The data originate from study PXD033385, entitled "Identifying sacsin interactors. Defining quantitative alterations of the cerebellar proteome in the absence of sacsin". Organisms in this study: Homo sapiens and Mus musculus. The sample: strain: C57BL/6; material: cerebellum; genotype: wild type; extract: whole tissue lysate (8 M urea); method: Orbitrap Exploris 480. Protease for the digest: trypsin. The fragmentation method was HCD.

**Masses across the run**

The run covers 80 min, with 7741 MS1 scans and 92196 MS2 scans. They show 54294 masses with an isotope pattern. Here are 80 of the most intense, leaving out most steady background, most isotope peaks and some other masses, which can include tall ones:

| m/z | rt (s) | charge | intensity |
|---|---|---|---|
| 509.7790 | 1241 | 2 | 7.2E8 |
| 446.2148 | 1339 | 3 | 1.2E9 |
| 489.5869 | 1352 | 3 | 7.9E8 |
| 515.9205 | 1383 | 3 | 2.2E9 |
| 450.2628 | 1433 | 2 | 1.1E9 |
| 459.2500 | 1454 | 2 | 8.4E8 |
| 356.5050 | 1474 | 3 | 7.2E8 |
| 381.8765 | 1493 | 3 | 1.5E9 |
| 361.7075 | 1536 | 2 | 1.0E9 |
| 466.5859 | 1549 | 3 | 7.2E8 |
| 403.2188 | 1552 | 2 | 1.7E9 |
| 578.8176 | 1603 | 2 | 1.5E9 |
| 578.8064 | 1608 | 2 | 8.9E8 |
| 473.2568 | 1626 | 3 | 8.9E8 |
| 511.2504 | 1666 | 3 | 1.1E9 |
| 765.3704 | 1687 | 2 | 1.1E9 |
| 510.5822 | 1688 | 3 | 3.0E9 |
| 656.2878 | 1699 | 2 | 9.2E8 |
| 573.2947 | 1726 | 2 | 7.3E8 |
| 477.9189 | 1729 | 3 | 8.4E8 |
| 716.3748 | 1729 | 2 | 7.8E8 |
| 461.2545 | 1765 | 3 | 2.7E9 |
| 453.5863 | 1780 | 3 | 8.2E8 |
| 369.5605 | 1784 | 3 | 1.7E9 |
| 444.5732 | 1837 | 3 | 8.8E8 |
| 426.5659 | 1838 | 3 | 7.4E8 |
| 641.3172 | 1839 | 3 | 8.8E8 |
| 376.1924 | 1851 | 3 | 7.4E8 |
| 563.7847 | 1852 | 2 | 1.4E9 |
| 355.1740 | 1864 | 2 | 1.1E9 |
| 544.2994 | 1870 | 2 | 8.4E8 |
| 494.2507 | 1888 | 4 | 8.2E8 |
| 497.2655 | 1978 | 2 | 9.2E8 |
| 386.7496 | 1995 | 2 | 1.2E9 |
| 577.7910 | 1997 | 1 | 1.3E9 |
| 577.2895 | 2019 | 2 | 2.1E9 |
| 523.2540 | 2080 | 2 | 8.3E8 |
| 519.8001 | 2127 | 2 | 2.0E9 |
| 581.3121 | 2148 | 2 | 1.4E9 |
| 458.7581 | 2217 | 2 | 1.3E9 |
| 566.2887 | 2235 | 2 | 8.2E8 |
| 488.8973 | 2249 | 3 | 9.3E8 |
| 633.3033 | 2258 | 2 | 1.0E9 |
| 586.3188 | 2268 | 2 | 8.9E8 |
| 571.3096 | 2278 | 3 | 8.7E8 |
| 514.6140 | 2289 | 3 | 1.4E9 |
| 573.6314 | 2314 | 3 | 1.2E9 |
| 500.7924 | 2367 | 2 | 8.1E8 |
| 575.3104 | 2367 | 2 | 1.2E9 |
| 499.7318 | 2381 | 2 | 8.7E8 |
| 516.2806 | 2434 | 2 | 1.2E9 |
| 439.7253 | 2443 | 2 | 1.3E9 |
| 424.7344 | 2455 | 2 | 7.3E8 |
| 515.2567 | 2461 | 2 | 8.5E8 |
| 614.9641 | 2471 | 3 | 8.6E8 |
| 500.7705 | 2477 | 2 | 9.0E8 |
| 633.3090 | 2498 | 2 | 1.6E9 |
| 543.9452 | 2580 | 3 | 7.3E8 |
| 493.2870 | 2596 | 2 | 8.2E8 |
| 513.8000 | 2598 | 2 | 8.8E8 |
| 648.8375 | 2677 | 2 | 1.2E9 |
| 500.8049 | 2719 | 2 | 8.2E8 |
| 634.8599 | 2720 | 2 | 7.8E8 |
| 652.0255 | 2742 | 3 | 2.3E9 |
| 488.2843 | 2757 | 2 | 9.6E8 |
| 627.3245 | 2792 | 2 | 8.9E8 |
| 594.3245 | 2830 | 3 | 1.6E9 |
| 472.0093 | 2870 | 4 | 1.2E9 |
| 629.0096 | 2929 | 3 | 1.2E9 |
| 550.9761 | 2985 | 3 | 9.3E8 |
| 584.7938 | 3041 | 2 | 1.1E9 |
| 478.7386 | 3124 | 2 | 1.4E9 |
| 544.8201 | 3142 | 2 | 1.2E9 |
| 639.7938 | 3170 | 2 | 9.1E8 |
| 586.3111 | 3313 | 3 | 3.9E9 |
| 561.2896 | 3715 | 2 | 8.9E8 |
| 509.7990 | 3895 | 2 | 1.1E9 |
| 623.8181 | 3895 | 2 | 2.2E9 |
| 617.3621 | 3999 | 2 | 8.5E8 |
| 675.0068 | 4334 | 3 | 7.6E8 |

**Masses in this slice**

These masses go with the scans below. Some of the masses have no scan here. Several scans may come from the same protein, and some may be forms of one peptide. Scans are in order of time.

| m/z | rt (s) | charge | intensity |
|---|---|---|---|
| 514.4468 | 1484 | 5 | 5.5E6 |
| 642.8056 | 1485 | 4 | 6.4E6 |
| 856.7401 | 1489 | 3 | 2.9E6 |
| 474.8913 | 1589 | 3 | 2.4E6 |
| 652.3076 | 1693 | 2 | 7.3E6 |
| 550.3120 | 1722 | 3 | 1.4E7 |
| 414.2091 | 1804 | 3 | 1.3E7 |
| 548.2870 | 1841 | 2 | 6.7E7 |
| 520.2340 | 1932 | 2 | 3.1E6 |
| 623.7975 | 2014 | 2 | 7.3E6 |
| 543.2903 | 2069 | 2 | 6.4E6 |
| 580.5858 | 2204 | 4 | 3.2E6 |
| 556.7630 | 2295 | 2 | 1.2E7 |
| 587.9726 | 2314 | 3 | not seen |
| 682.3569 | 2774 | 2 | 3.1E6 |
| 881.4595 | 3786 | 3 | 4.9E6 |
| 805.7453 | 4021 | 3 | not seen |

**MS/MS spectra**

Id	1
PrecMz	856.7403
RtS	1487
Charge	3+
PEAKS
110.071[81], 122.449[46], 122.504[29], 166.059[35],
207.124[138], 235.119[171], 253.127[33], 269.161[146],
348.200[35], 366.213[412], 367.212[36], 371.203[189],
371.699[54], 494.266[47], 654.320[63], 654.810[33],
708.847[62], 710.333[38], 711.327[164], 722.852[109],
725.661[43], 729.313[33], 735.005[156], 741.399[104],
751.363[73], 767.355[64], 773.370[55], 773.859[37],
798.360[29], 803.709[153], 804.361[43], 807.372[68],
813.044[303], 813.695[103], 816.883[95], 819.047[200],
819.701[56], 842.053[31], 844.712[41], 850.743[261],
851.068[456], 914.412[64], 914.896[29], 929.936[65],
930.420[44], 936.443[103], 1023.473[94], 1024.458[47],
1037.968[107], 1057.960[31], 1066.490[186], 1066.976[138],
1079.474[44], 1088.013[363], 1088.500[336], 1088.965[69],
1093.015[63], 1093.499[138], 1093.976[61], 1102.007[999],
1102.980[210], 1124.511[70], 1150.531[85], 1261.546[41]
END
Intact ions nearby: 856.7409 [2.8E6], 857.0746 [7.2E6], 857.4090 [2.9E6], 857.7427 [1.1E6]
Peptide candidates: {"IRRAEDSYTSQHTSPESEGAPHL": "90%"}
What each peak is: 269.161 y2, 366.213 y3, 494.266 y5, 936.443 y9, 1023.473 y10, 1124.511 y11, 914.412 y17^2, 819.047 y22^3, 741.399 b6, 371.203 b6^2, 654.320 b11^2, 722.852 b12^2, 773.370 b13^2, 816.883 b14^2, 929.936 b16^2, 1037.968 b18^2, 1066.490 b19^2, 1102.007 b20^2, 1150.531 b21^2, 348.200 y3-18, 1057.960 b19-17^2, 1093.015 b20-18^2, 1093.499 b20-17^2, 850.743 precursor-18^3, 851.068 precursor-17^3, 207.124 internal-PH-28, 235.119 internal-PH, 110.071 Imm-H

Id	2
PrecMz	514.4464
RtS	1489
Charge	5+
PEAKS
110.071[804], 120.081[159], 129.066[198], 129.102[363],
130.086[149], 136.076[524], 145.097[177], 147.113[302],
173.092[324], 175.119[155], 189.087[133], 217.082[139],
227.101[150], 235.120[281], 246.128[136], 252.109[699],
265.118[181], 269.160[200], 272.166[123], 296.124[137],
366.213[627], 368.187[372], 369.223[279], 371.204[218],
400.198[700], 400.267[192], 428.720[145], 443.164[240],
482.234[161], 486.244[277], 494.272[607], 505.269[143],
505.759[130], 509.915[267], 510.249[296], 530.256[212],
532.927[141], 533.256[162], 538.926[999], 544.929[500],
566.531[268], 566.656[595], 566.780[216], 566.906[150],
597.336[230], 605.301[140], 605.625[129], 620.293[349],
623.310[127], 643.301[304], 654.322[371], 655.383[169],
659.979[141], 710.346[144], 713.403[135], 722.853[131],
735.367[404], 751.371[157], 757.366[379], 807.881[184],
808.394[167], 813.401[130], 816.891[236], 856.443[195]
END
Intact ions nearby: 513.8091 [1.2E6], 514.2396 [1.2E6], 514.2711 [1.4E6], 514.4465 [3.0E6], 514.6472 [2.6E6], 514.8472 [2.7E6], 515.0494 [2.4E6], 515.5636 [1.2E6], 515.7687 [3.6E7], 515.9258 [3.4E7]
Same neutral mass as scan 1, at another charge and at about the same time. The peaks in common include that scan's b6^2, b11^2, b12^2, b14^2, y2, y3 and y5.
Peptide candidates: {"IRRAEDSYTSQHTSPESEGAPHL": "90%"}
What each peak is: 269.160 y2, 366.213 y3, 494.272 y5, 623.310 y6, 710.346 y7, 371.204 b6^2, 654.322 b11^2, 722.853 b12^2, 482.234 b12^3, 816.891 b14^2, 544.929 b14^3, 620.293 b16^3, 605.301 y6-18, 807.881 b14-18^2, 110.071 Imm-H, 136.076 Imm-Y

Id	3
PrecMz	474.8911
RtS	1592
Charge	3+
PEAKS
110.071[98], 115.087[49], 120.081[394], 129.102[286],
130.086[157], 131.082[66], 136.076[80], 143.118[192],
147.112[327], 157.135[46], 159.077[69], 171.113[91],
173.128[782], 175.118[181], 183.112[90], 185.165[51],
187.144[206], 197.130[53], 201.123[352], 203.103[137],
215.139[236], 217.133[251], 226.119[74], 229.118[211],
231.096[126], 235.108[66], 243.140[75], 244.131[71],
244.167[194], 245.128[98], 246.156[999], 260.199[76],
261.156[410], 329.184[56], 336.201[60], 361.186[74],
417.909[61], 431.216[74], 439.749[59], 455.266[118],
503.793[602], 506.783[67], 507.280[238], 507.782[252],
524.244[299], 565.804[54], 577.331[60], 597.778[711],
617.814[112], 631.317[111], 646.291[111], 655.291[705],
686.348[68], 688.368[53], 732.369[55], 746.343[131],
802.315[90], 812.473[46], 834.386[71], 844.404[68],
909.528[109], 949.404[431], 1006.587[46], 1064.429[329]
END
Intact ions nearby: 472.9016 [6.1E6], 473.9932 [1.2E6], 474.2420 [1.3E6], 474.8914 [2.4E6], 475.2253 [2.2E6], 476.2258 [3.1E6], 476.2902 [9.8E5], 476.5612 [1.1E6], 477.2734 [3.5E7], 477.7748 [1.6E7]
Peptide candidates: {"IDFGESARADDAR": "99%"}
What each peak is: 175.118 y1, 246.156 y2, 361.186 y3, 431.216 y8^2, 524.244 y10^2, 597.778 y11^2, 655.291 y12^2, 229.118 b2, 646.291 y12-18^2, 201.123 a2, 120.081 Imm-F

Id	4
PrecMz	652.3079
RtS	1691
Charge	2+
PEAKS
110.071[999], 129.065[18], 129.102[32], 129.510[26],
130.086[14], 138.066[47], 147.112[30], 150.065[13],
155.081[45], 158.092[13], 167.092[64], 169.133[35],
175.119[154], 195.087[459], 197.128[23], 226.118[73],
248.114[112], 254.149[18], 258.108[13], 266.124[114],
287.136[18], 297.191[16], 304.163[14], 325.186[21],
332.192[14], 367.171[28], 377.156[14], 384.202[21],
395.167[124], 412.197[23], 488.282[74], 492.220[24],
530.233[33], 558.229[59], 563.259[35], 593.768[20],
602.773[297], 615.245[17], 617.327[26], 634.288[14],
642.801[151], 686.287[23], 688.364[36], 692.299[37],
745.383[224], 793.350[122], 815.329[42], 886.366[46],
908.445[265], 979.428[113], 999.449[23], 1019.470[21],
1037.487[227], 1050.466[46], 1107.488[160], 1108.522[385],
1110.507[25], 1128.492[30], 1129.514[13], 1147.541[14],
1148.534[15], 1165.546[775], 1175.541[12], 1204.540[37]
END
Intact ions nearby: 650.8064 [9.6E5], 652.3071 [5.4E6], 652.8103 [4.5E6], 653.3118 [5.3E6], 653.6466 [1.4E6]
Peptide candidates: {"VPGAWTEAC(cam)GQK": "99%"}
What each peak is: 147.112 y1, 332.192 y3, 492.220 y4, 563.259 y5, 692.299 y6, 793.350 y7, 979.428 y8, 1050.466 y9, 1107.488 y10, 1204.540 y11, 602.773 y11^2, 197.128 b2, 254.149 b3, 325.186 b4, 129.102 y1-18, 130.086 y1-17, 593.768 y11-18^2, 169.133 a2, 297.191 a4

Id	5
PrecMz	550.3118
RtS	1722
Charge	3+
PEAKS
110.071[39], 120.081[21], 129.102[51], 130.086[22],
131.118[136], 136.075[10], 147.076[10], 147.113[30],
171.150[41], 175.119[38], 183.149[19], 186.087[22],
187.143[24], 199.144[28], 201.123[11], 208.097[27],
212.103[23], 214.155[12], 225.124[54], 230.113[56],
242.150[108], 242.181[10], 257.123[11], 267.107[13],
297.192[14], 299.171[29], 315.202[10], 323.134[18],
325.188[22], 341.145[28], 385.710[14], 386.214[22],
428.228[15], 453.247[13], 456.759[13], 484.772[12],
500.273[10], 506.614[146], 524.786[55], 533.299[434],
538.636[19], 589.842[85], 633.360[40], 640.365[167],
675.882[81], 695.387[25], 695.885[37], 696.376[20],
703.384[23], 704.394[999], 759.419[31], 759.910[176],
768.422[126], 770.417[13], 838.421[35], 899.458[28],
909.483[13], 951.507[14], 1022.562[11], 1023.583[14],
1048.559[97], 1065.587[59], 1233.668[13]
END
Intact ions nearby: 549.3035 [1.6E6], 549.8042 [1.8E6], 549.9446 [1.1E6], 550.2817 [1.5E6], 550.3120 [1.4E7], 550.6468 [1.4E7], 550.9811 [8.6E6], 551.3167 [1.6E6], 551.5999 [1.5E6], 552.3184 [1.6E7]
Peptide candidates: {"IQGATIPINQARPNR": "99%"}
What each peak is: 175.119 y1, 386.214 y3, 428.228 y7^2, 484.772 y8^2, 1065.587 y9, 533.299 y9^2, 589.842 y10^2, 640.365 y11^2, 675.882 y12^2, 704.394 y13^2, 768.422 y14^2, 242.150 b2, 299.171 b3, 838.421 y7-17, 951.507 y8-17, 1048.559 y9-17, 524.786 y9-17^2, 695.387 y13-18^2, 695.885 y13-17^2, 759.419 y14-18^2, 759.910 y14-17^2, 225.124 b2-17, 453.247 b5-18, 214.155 a2, 186.087 internal-QG, 212.103 internal-PN, 230.113 internal-GAT, 257.123 internal-QGA, 325.188 internal-PIN

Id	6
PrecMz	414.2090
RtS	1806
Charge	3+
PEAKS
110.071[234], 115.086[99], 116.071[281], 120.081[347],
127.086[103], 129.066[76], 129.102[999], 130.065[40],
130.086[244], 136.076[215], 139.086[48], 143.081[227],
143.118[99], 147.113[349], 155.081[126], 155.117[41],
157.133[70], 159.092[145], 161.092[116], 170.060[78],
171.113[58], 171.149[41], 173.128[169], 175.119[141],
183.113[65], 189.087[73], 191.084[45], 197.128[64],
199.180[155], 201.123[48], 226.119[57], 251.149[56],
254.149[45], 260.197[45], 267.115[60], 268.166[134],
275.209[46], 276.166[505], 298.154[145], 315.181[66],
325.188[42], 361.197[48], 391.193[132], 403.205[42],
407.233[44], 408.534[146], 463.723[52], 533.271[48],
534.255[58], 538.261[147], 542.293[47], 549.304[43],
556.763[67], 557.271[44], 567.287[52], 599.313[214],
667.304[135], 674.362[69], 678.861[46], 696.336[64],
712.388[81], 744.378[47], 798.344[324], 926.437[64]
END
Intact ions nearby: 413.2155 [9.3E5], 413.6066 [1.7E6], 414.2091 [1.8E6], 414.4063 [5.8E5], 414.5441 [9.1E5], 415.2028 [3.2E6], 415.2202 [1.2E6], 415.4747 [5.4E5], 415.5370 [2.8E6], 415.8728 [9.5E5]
Peptide candidates: {"KWKMEFDTR": "99%"}
What each peak is: 175.119 y1, 276.166 y2, 391.193 y3, 538.261 y4, 667.304 y5, 798.344 y6, 926.437 y7, 463.723 y7^2, 556.763 y8^2, 315.181 b2, 298.154 b2-17, 408.534 precursor-17^3, 120.081 Imm-F, 159.092 Imm-W

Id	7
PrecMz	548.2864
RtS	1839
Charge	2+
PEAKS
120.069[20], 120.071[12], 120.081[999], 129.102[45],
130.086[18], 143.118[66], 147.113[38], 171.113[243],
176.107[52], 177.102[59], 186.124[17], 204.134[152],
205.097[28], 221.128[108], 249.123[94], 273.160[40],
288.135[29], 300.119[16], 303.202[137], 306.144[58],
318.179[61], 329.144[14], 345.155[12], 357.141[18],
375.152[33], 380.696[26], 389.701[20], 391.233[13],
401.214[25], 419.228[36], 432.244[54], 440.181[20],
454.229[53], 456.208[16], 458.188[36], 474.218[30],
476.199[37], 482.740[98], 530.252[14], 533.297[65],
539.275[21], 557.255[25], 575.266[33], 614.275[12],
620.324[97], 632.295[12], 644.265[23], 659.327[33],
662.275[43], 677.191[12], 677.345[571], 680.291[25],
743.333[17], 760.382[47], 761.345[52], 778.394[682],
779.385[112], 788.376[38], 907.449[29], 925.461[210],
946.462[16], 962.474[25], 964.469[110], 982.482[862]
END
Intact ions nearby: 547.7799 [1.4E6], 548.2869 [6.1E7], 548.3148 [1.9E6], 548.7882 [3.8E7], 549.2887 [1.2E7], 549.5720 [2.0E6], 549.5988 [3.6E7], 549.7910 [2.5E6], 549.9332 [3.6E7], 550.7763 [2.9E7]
Peptide candidates: {"IGFTGSTEVGK": "99%"}
What each peak is: 147.113 y1, 204.134 y2, 303.202 y3, 432.244 y4, 533.297 y5, 620.324 y6, 677.345 y7, 778.394 y8, 389.701 y8^2, 925.461 y9, 982.482 y10, 171.113 b2, 318.179 b3, 419.228 b4, 129.102 y1-18, 130.086 y1-17, 186.124 y2-18, 760.382 y8-18, 380.696 y8-18^2, 907.449 y9-18, 454.229 y9-18^2, 964.469 y10-18, 482.740 y10-18^2, 401.214 b4-18, 143.118 a2, 391.233 a4, 177.102 internal-GF-28, 205.097 internal-GF, 221.128 internal-FT-28, 249.123 internal-FT, 288.135 internal-GFT-18, 306.144 internal-GFT, 375.152 internal-GSTE, 120.081 Imm-F

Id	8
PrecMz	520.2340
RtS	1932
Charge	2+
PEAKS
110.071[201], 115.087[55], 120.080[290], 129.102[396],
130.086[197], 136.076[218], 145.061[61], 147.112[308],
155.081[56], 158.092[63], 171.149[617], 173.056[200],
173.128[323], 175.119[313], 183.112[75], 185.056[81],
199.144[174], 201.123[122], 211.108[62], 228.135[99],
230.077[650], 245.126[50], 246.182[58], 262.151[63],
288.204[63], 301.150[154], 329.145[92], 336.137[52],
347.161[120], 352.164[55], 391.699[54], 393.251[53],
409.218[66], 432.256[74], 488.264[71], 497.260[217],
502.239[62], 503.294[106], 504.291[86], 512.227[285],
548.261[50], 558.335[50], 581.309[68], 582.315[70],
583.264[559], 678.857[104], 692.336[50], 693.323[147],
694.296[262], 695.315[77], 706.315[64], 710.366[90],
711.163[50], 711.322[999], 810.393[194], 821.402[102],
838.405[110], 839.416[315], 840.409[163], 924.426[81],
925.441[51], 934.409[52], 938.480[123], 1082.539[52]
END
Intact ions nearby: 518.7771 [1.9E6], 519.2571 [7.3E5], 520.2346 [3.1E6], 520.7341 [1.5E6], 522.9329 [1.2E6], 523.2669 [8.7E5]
Peptide candidates: {"DGGVQACFSR": "99%"}
What each peak is: 175.119 y1, 262.151 y2, 409.218 y3, 512.227 y4, 583.264 y5, 711.322 y6, 810.393 y7, 924.426 y9, 173.056 b2, 230.077 b3, 329.145 b4, 158.092 y1-17, 245.126 y2-17, 694.296 y6-17, 347.161 y6-18^2, 145.061 a2, 301.150 a4, 228.135 internal-VQ, 120.080 Imm-F

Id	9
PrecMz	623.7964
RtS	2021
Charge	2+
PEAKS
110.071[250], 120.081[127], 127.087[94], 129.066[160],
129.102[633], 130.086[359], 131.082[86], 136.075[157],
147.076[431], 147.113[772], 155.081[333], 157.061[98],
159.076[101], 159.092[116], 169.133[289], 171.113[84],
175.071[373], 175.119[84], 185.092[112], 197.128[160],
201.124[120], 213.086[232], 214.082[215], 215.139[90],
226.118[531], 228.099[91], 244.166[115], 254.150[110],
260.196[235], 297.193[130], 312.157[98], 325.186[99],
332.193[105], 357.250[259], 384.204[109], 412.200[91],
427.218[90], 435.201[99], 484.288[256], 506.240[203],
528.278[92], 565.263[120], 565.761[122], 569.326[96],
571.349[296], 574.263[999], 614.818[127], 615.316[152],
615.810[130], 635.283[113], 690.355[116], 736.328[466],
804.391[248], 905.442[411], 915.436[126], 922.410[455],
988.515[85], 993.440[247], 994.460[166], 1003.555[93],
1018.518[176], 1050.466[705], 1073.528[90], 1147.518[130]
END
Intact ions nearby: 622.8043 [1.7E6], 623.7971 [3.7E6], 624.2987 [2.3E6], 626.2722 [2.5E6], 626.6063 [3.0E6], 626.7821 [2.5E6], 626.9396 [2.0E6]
Compared with scan 4, the neutral mass is about 57.02 Da lighter. Shared peaks include scan 4's b2, b3, b4, y1 and y3. Shifted by that mass: that scan's y4 to 435.201, y5 to 506.240, y6 to 635.283, y7 to 736.328, y8 to 922.410.
Peptide candidates: {"VPGAWTEACGQK": "99%"}
What each peak is: 147.113 y1, 332.193 y3, 435.201 y4, 506.240 y5, 635.283 y6, 736.328 y7, 922.410 y8, 993.440 y9, 1050.466 y10, 1147.518 y11, 574.263 y11^2, 197.128 b2, 254.150 b3, 325.186 b4, 129.102 y1-18, 130.086 y1-17, 565.263 y11-18^2, 169.133 a2, 297.193 a4, 127.087 internal-PG-28, 129.066 internal-GA, 155.081 internal-PG, 226.118 internal-PGA, 412.200 internal-PGAW, 159.092 Imm-W, 565.761 y11-18^2 isotope

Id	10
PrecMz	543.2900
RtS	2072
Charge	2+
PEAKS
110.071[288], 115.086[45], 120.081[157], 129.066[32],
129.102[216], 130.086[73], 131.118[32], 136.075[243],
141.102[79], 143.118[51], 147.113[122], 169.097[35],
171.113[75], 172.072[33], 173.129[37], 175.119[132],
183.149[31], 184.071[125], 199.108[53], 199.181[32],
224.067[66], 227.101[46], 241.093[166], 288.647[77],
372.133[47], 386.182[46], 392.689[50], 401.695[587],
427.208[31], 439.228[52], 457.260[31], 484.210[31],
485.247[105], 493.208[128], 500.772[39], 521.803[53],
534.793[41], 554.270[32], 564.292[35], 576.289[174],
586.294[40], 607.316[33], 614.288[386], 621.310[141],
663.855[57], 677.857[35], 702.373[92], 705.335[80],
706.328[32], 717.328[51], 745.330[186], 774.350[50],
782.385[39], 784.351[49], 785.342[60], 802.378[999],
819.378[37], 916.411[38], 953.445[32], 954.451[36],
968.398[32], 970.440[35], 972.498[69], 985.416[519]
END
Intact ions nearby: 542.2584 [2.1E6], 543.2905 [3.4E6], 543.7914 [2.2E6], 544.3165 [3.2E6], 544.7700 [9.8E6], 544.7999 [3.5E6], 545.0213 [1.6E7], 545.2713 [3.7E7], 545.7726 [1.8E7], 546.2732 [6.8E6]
Peptide candidates: {"LGIPEHTYR": "99%"}
What each peak is: 175.119 y1, 439.228 y3, 576.289 y4, 288.647 y4^2, 705.335 y5, 802.378 y6, 401.695 y6^2, 972.498 y8, 171.113 b2, 392.689 y6-18^2, 143.118 a2, 199.108 internal-PE-28, 227.101 internal-PE, 110.071 Imm-H, 136.075 Imm-Y

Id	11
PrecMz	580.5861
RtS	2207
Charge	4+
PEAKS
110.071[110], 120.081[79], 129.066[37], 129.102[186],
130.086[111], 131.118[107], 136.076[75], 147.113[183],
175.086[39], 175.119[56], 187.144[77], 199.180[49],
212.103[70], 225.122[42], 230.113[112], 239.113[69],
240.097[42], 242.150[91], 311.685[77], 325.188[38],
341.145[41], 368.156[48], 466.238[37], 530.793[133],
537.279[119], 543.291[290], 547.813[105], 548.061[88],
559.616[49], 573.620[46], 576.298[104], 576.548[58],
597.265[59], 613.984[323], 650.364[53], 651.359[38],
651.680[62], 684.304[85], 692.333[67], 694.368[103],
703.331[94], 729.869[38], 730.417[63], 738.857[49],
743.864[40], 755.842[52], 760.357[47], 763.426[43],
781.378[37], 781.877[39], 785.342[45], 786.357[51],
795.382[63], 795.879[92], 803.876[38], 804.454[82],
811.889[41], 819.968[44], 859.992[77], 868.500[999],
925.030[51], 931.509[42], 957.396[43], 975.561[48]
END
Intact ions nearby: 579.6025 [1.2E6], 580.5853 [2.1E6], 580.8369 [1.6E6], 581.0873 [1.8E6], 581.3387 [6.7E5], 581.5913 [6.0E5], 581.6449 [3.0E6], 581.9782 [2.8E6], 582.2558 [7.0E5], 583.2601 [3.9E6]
Against scan 5, this peptide measures about 670.40 Da heavier. Recurring here: that scan's b2. Shifted by that mass, divided by the ion's charge: that scan's y7^2 to 763.426 (y13^2 here), y8^2 to 819.968 (y14^2 here), y9^2 to 868.500 (y15^2 here), y10^2 to 925.030 (y16^2 here), y11^2 to 975.561 (y17^2 here).
Peptide candidates: {"IQGATIPINQARPNRNLTLTK": "90%"}
What each peak is: 147.113 y1, 763.426 y13^2, 819.968 y14^2, 868.500 y15^2, 925.030 y16^2, 975.561 y17^2, 242.150 b2, 129.102 y1-18, 130.086 y1-17, 859.992 y15-17^2, 225.122 b2-17, 212.103 internal-GAT-18, 230.113 internal-GAT, 325.188 internal-PIN

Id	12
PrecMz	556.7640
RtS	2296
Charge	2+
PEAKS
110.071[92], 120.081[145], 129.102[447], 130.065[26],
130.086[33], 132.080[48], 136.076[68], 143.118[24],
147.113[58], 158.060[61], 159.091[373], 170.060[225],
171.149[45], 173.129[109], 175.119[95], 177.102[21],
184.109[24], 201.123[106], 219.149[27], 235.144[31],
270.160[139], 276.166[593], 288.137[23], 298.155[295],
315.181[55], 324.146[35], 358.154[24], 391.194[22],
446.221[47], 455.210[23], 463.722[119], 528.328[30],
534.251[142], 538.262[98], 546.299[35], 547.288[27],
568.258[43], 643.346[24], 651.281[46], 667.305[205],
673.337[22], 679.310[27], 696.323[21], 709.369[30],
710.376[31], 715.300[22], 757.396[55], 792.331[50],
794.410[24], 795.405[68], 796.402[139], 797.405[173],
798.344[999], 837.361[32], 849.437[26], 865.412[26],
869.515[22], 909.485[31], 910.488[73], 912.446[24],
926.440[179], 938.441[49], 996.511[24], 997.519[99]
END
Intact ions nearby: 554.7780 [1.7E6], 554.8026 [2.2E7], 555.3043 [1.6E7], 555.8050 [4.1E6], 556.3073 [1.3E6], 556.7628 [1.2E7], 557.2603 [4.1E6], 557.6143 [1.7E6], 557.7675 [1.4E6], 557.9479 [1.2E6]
Relative to scan 6, this peptide measures about 128.09 Da lighter. Recurring here: that scan's y1, y2, y3, y4, y5, y6, y7 and y7^2.
Peptide candidates: {"WKMEFDTR": "99%"}
What each peak is: 175.119 y1, 276.166 y2, 391.194 y3, 538.262 y4, 667.305 y5, 798.344 y6, 926.440 y7, 463.722 y7^2, 315.181 b2, 446.221 b3, 288.137 b4^2, 837.361 b6, 455.210 y7-17^2, 298.155 b2-17, 120.081 Imm-F, 159.091 Imm-W

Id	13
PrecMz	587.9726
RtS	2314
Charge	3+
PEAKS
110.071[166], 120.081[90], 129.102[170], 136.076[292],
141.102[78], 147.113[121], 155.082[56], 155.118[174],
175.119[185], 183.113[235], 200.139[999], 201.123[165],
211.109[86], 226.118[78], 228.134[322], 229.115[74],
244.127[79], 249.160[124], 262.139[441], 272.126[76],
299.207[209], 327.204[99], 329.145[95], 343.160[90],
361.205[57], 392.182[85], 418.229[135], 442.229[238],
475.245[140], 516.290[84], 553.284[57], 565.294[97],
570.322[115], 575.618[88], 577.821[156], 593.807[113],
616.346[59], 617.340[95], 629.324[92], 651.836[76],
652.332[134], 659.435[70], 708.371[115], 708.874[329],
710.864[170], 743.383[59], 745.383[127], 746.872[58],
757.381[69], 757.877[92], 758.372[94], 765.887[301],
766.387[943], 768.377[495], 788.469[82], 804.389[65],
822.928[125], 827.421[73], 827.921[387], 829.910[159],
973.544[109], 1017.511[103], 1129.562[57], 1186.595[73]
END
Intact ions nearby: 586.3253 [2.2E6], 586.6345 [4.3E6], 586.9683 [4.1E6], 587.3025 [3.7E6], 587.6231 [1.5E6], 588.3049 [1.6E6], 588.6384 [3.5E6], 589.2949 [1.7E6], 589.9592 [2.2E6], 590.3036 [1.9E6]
Peptide candidates: {"LYDLAGPSSIESEPRK": "90%"}
What each peak is: 147.113 y1, 616.346 y5, 745.383 y6, 1129.562 y10, 565.294 y10^2, 1186.595 y11, 593.807 y11^2, 629.324 y12^2, 743.383 y14^2, 392.182 b3, 1017.511 b10, 129.102 y1-18, 249.160 a2, 136.076 Imm-Y

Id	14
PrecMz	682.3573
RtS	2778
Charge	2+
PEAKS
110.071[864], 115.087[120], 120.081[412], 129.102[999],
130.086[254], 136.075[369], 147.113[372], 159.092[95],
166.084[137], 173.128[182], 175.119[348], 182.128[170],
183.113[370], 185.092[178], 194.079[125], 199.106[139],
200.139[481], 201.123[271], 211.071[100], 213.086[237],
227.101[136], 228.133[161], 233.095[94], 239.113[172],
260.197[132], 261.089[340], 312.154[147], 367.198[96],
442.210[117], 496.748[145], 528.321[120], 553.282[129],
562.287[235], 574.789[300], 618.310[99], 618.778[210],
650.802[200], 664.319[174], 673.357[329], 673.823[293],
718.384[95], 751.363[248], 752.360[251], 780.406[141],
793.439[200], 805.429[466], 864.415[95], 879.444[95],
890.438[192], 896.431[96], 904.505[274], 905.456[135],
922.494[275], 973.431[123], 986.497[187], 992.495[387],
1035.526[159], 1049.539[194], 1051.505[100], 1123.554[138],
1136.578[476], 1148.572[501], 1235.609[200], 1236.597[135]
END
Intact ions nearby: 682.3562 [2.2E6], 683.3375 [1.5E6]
Peptide candidates: {"QVTMVSESEILK": "99%"}
What each peak is: 147.113 y1, 260.197 y2, 718.384 y6, 805.429 y7, 904.505 y8, 1035.526 y9, 1136.578 y10, 228.133 b2, 129.102 y1-18, 130.086 y1-17, 312.154 b3-17, 442.210 b4-18, 973.431 b9-18, 200.139 a2, 673.357 precursor-18^2

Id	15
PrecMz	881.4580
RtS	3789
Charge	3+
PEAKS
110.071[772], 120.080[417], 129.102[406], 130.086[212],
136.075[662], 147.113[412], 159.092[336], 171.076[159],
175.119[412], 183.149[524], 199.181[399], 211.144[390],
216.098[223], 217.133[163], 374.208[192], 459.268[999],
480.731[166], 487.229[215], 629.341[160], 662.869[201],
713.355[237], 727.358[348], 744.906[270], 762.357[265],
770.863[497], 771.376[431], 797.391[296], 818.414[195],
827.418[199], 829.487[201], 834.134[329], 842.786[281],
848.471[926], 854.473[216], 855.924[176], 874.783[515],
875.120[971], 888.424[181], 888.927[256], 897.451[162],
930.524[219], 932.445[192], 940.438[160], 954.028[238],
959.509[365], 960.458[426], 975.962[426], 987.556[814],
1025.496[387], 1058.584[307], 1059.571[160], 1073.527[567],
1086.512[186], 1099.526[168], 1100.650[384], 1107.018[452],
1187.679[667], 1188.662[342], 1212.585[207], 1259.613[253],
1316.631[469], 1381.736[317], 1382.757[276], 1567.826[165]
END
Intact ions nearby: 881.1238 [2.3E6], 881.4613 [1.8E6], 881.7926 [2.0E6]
Peptide candidates: {"ARSGDNPVYIWGHSLGTGVATNLVR via the M+2 peak": "99%"}
What each peak is: 175.119 y1, 829.487 y8, 930.524 y9, 987.556 y10, 1100.650 y11, 1187.679 y12, 662.869 y13^2, 1381.736 y14, 1567.826 y15, 487.229 b5, 797.391 b8, 960.458 b9, 480.731 b9^2, 1073.527 b10, 1259.613 b11, 1316.631 b12, 727.358 b13^2, 770.863 b14^2, 827.418 b15^2, 855.924 b16^2, 762.357 b14-17^2, 818.414 b15-18^2, 897.451 b17-18^2, 975.962 b19-17^2, 874.783 precursor-18^3, 875.120 precursor-17^3, 216.098 internal-TN, 110.071 Imm-H, 136.075 Imm-Y, 159.092 Imm-W

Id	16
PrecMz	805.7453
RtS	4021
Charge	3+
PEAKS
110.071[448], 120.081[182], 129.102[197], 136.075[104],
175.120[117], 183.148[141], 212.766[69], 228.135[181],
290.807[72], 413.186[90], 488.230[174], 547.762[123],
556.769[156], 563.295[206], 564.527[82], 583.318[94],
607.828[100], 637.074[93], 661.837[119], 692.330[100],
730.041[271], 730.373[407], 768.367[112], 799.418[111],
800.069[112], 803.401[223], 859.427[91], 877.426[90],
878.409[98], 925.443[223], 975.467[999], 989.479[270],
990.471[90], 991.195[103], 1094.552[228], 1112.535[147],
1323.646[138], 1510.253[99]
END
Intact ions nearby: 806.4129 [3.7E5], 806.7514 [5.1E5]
Peptide candidates: {"LNPLKDEPWPLHPWEPGSFR": "99%"}
What each peak is: 175.120 y1, 563.295 y5, 692.330 y6, 878.409 y7, 975.467 y8, 488.230 y8^2, 1112.535 y9, 556.769 y9^2, 661.837 y11^2, 803.401 y13^2, 925.443 y15^2, 989.479 y16^2, 1094.552 y18^2, 730.041 y18^3, 228.135 b2, 547.762 y9-18^2, 800.069 precursor-17^3, 110.071 Imm-H, 120.081 Imm-F, 730.373 y18^3 isotope

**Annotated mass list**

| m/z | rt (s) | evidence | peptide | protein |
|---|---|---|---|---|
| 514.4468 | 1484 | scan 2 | IRRAEDSYTSQHTSPESEGAPHL | Eps8l2 |
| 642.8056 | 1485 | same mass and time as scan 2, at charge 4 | IRRAEDSYTSQHTSPESEGAPHL | Eps8l2 |
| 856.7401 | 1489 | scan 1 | IRRAEDSYTSQHTSPESEGAPHL | Eps8l2 |
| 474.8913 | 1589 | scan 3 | IDFGESARADDAR | Gnai3 |
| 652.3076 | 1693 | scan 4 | VPGAWTEAC(cam)GQK | Aldh1l1 |
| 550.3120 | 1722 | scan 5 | IQGATIPINQARPNR | Aldh1l1 |
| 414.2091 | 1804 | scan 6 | KWKMEFDTR | Ndufs4 |
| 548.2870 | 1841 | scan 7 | IGFTGSTEVGK | Aldh1l1 |
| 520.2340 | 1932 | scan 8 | DGGVQACFSR | Gnai3 |
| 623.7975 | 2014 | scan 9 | VPGAWTEACGQK | Aldh1l1 |
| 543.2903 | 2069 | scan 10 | LGIPEHTYR | Thy1 |
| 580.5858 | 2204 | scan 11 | IQGATIPINQARPNRNLTLTK | Aldh1l1 |
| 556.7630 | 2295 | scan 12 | WKMEFDTR | Ndufs4 |
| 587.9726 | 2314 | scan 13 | LYDLAGPSSIESEPRK | Arfgef3 |
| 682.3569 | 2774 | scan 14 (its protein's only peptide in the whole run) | QVTMVSESEILK | Fam120b (rests on one peptide) |
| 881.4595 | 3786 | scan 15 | ARSGDNPVYIWGHSLGTGVATNLVR via the M+2 peak | Abhd12 |
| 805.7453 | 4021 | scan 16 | LNPLKDEPWPLHPWEPGSFR | Mrpl3 |

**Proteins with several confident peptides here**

- Scans 3 and 8: 2 peptides of Guanine nucleotide-binding protein G(i) subunit alpha-3 (Gnai3, Q9DC51). These scans cover residues 93-105 and 133-142 of its 354 residues.
- Scans 4, 5, 7, 9 and 11: 4 peptides of Cytosolic 10-formyltetrahydrofolate dehydrogenase (Aldh1l1, Q8R0Y6). These scans cover residues 230-241, 540-560 and 646-656 of its 902 residues.
- Scans 6 and 12: 2 peptides of NADH dehydrogenase [ubiquinone] iron-sulfur protein 4, mitochondrial (Ndufs4, Q9CXZ1). These scans cover residues 96-104 of its 175 residues.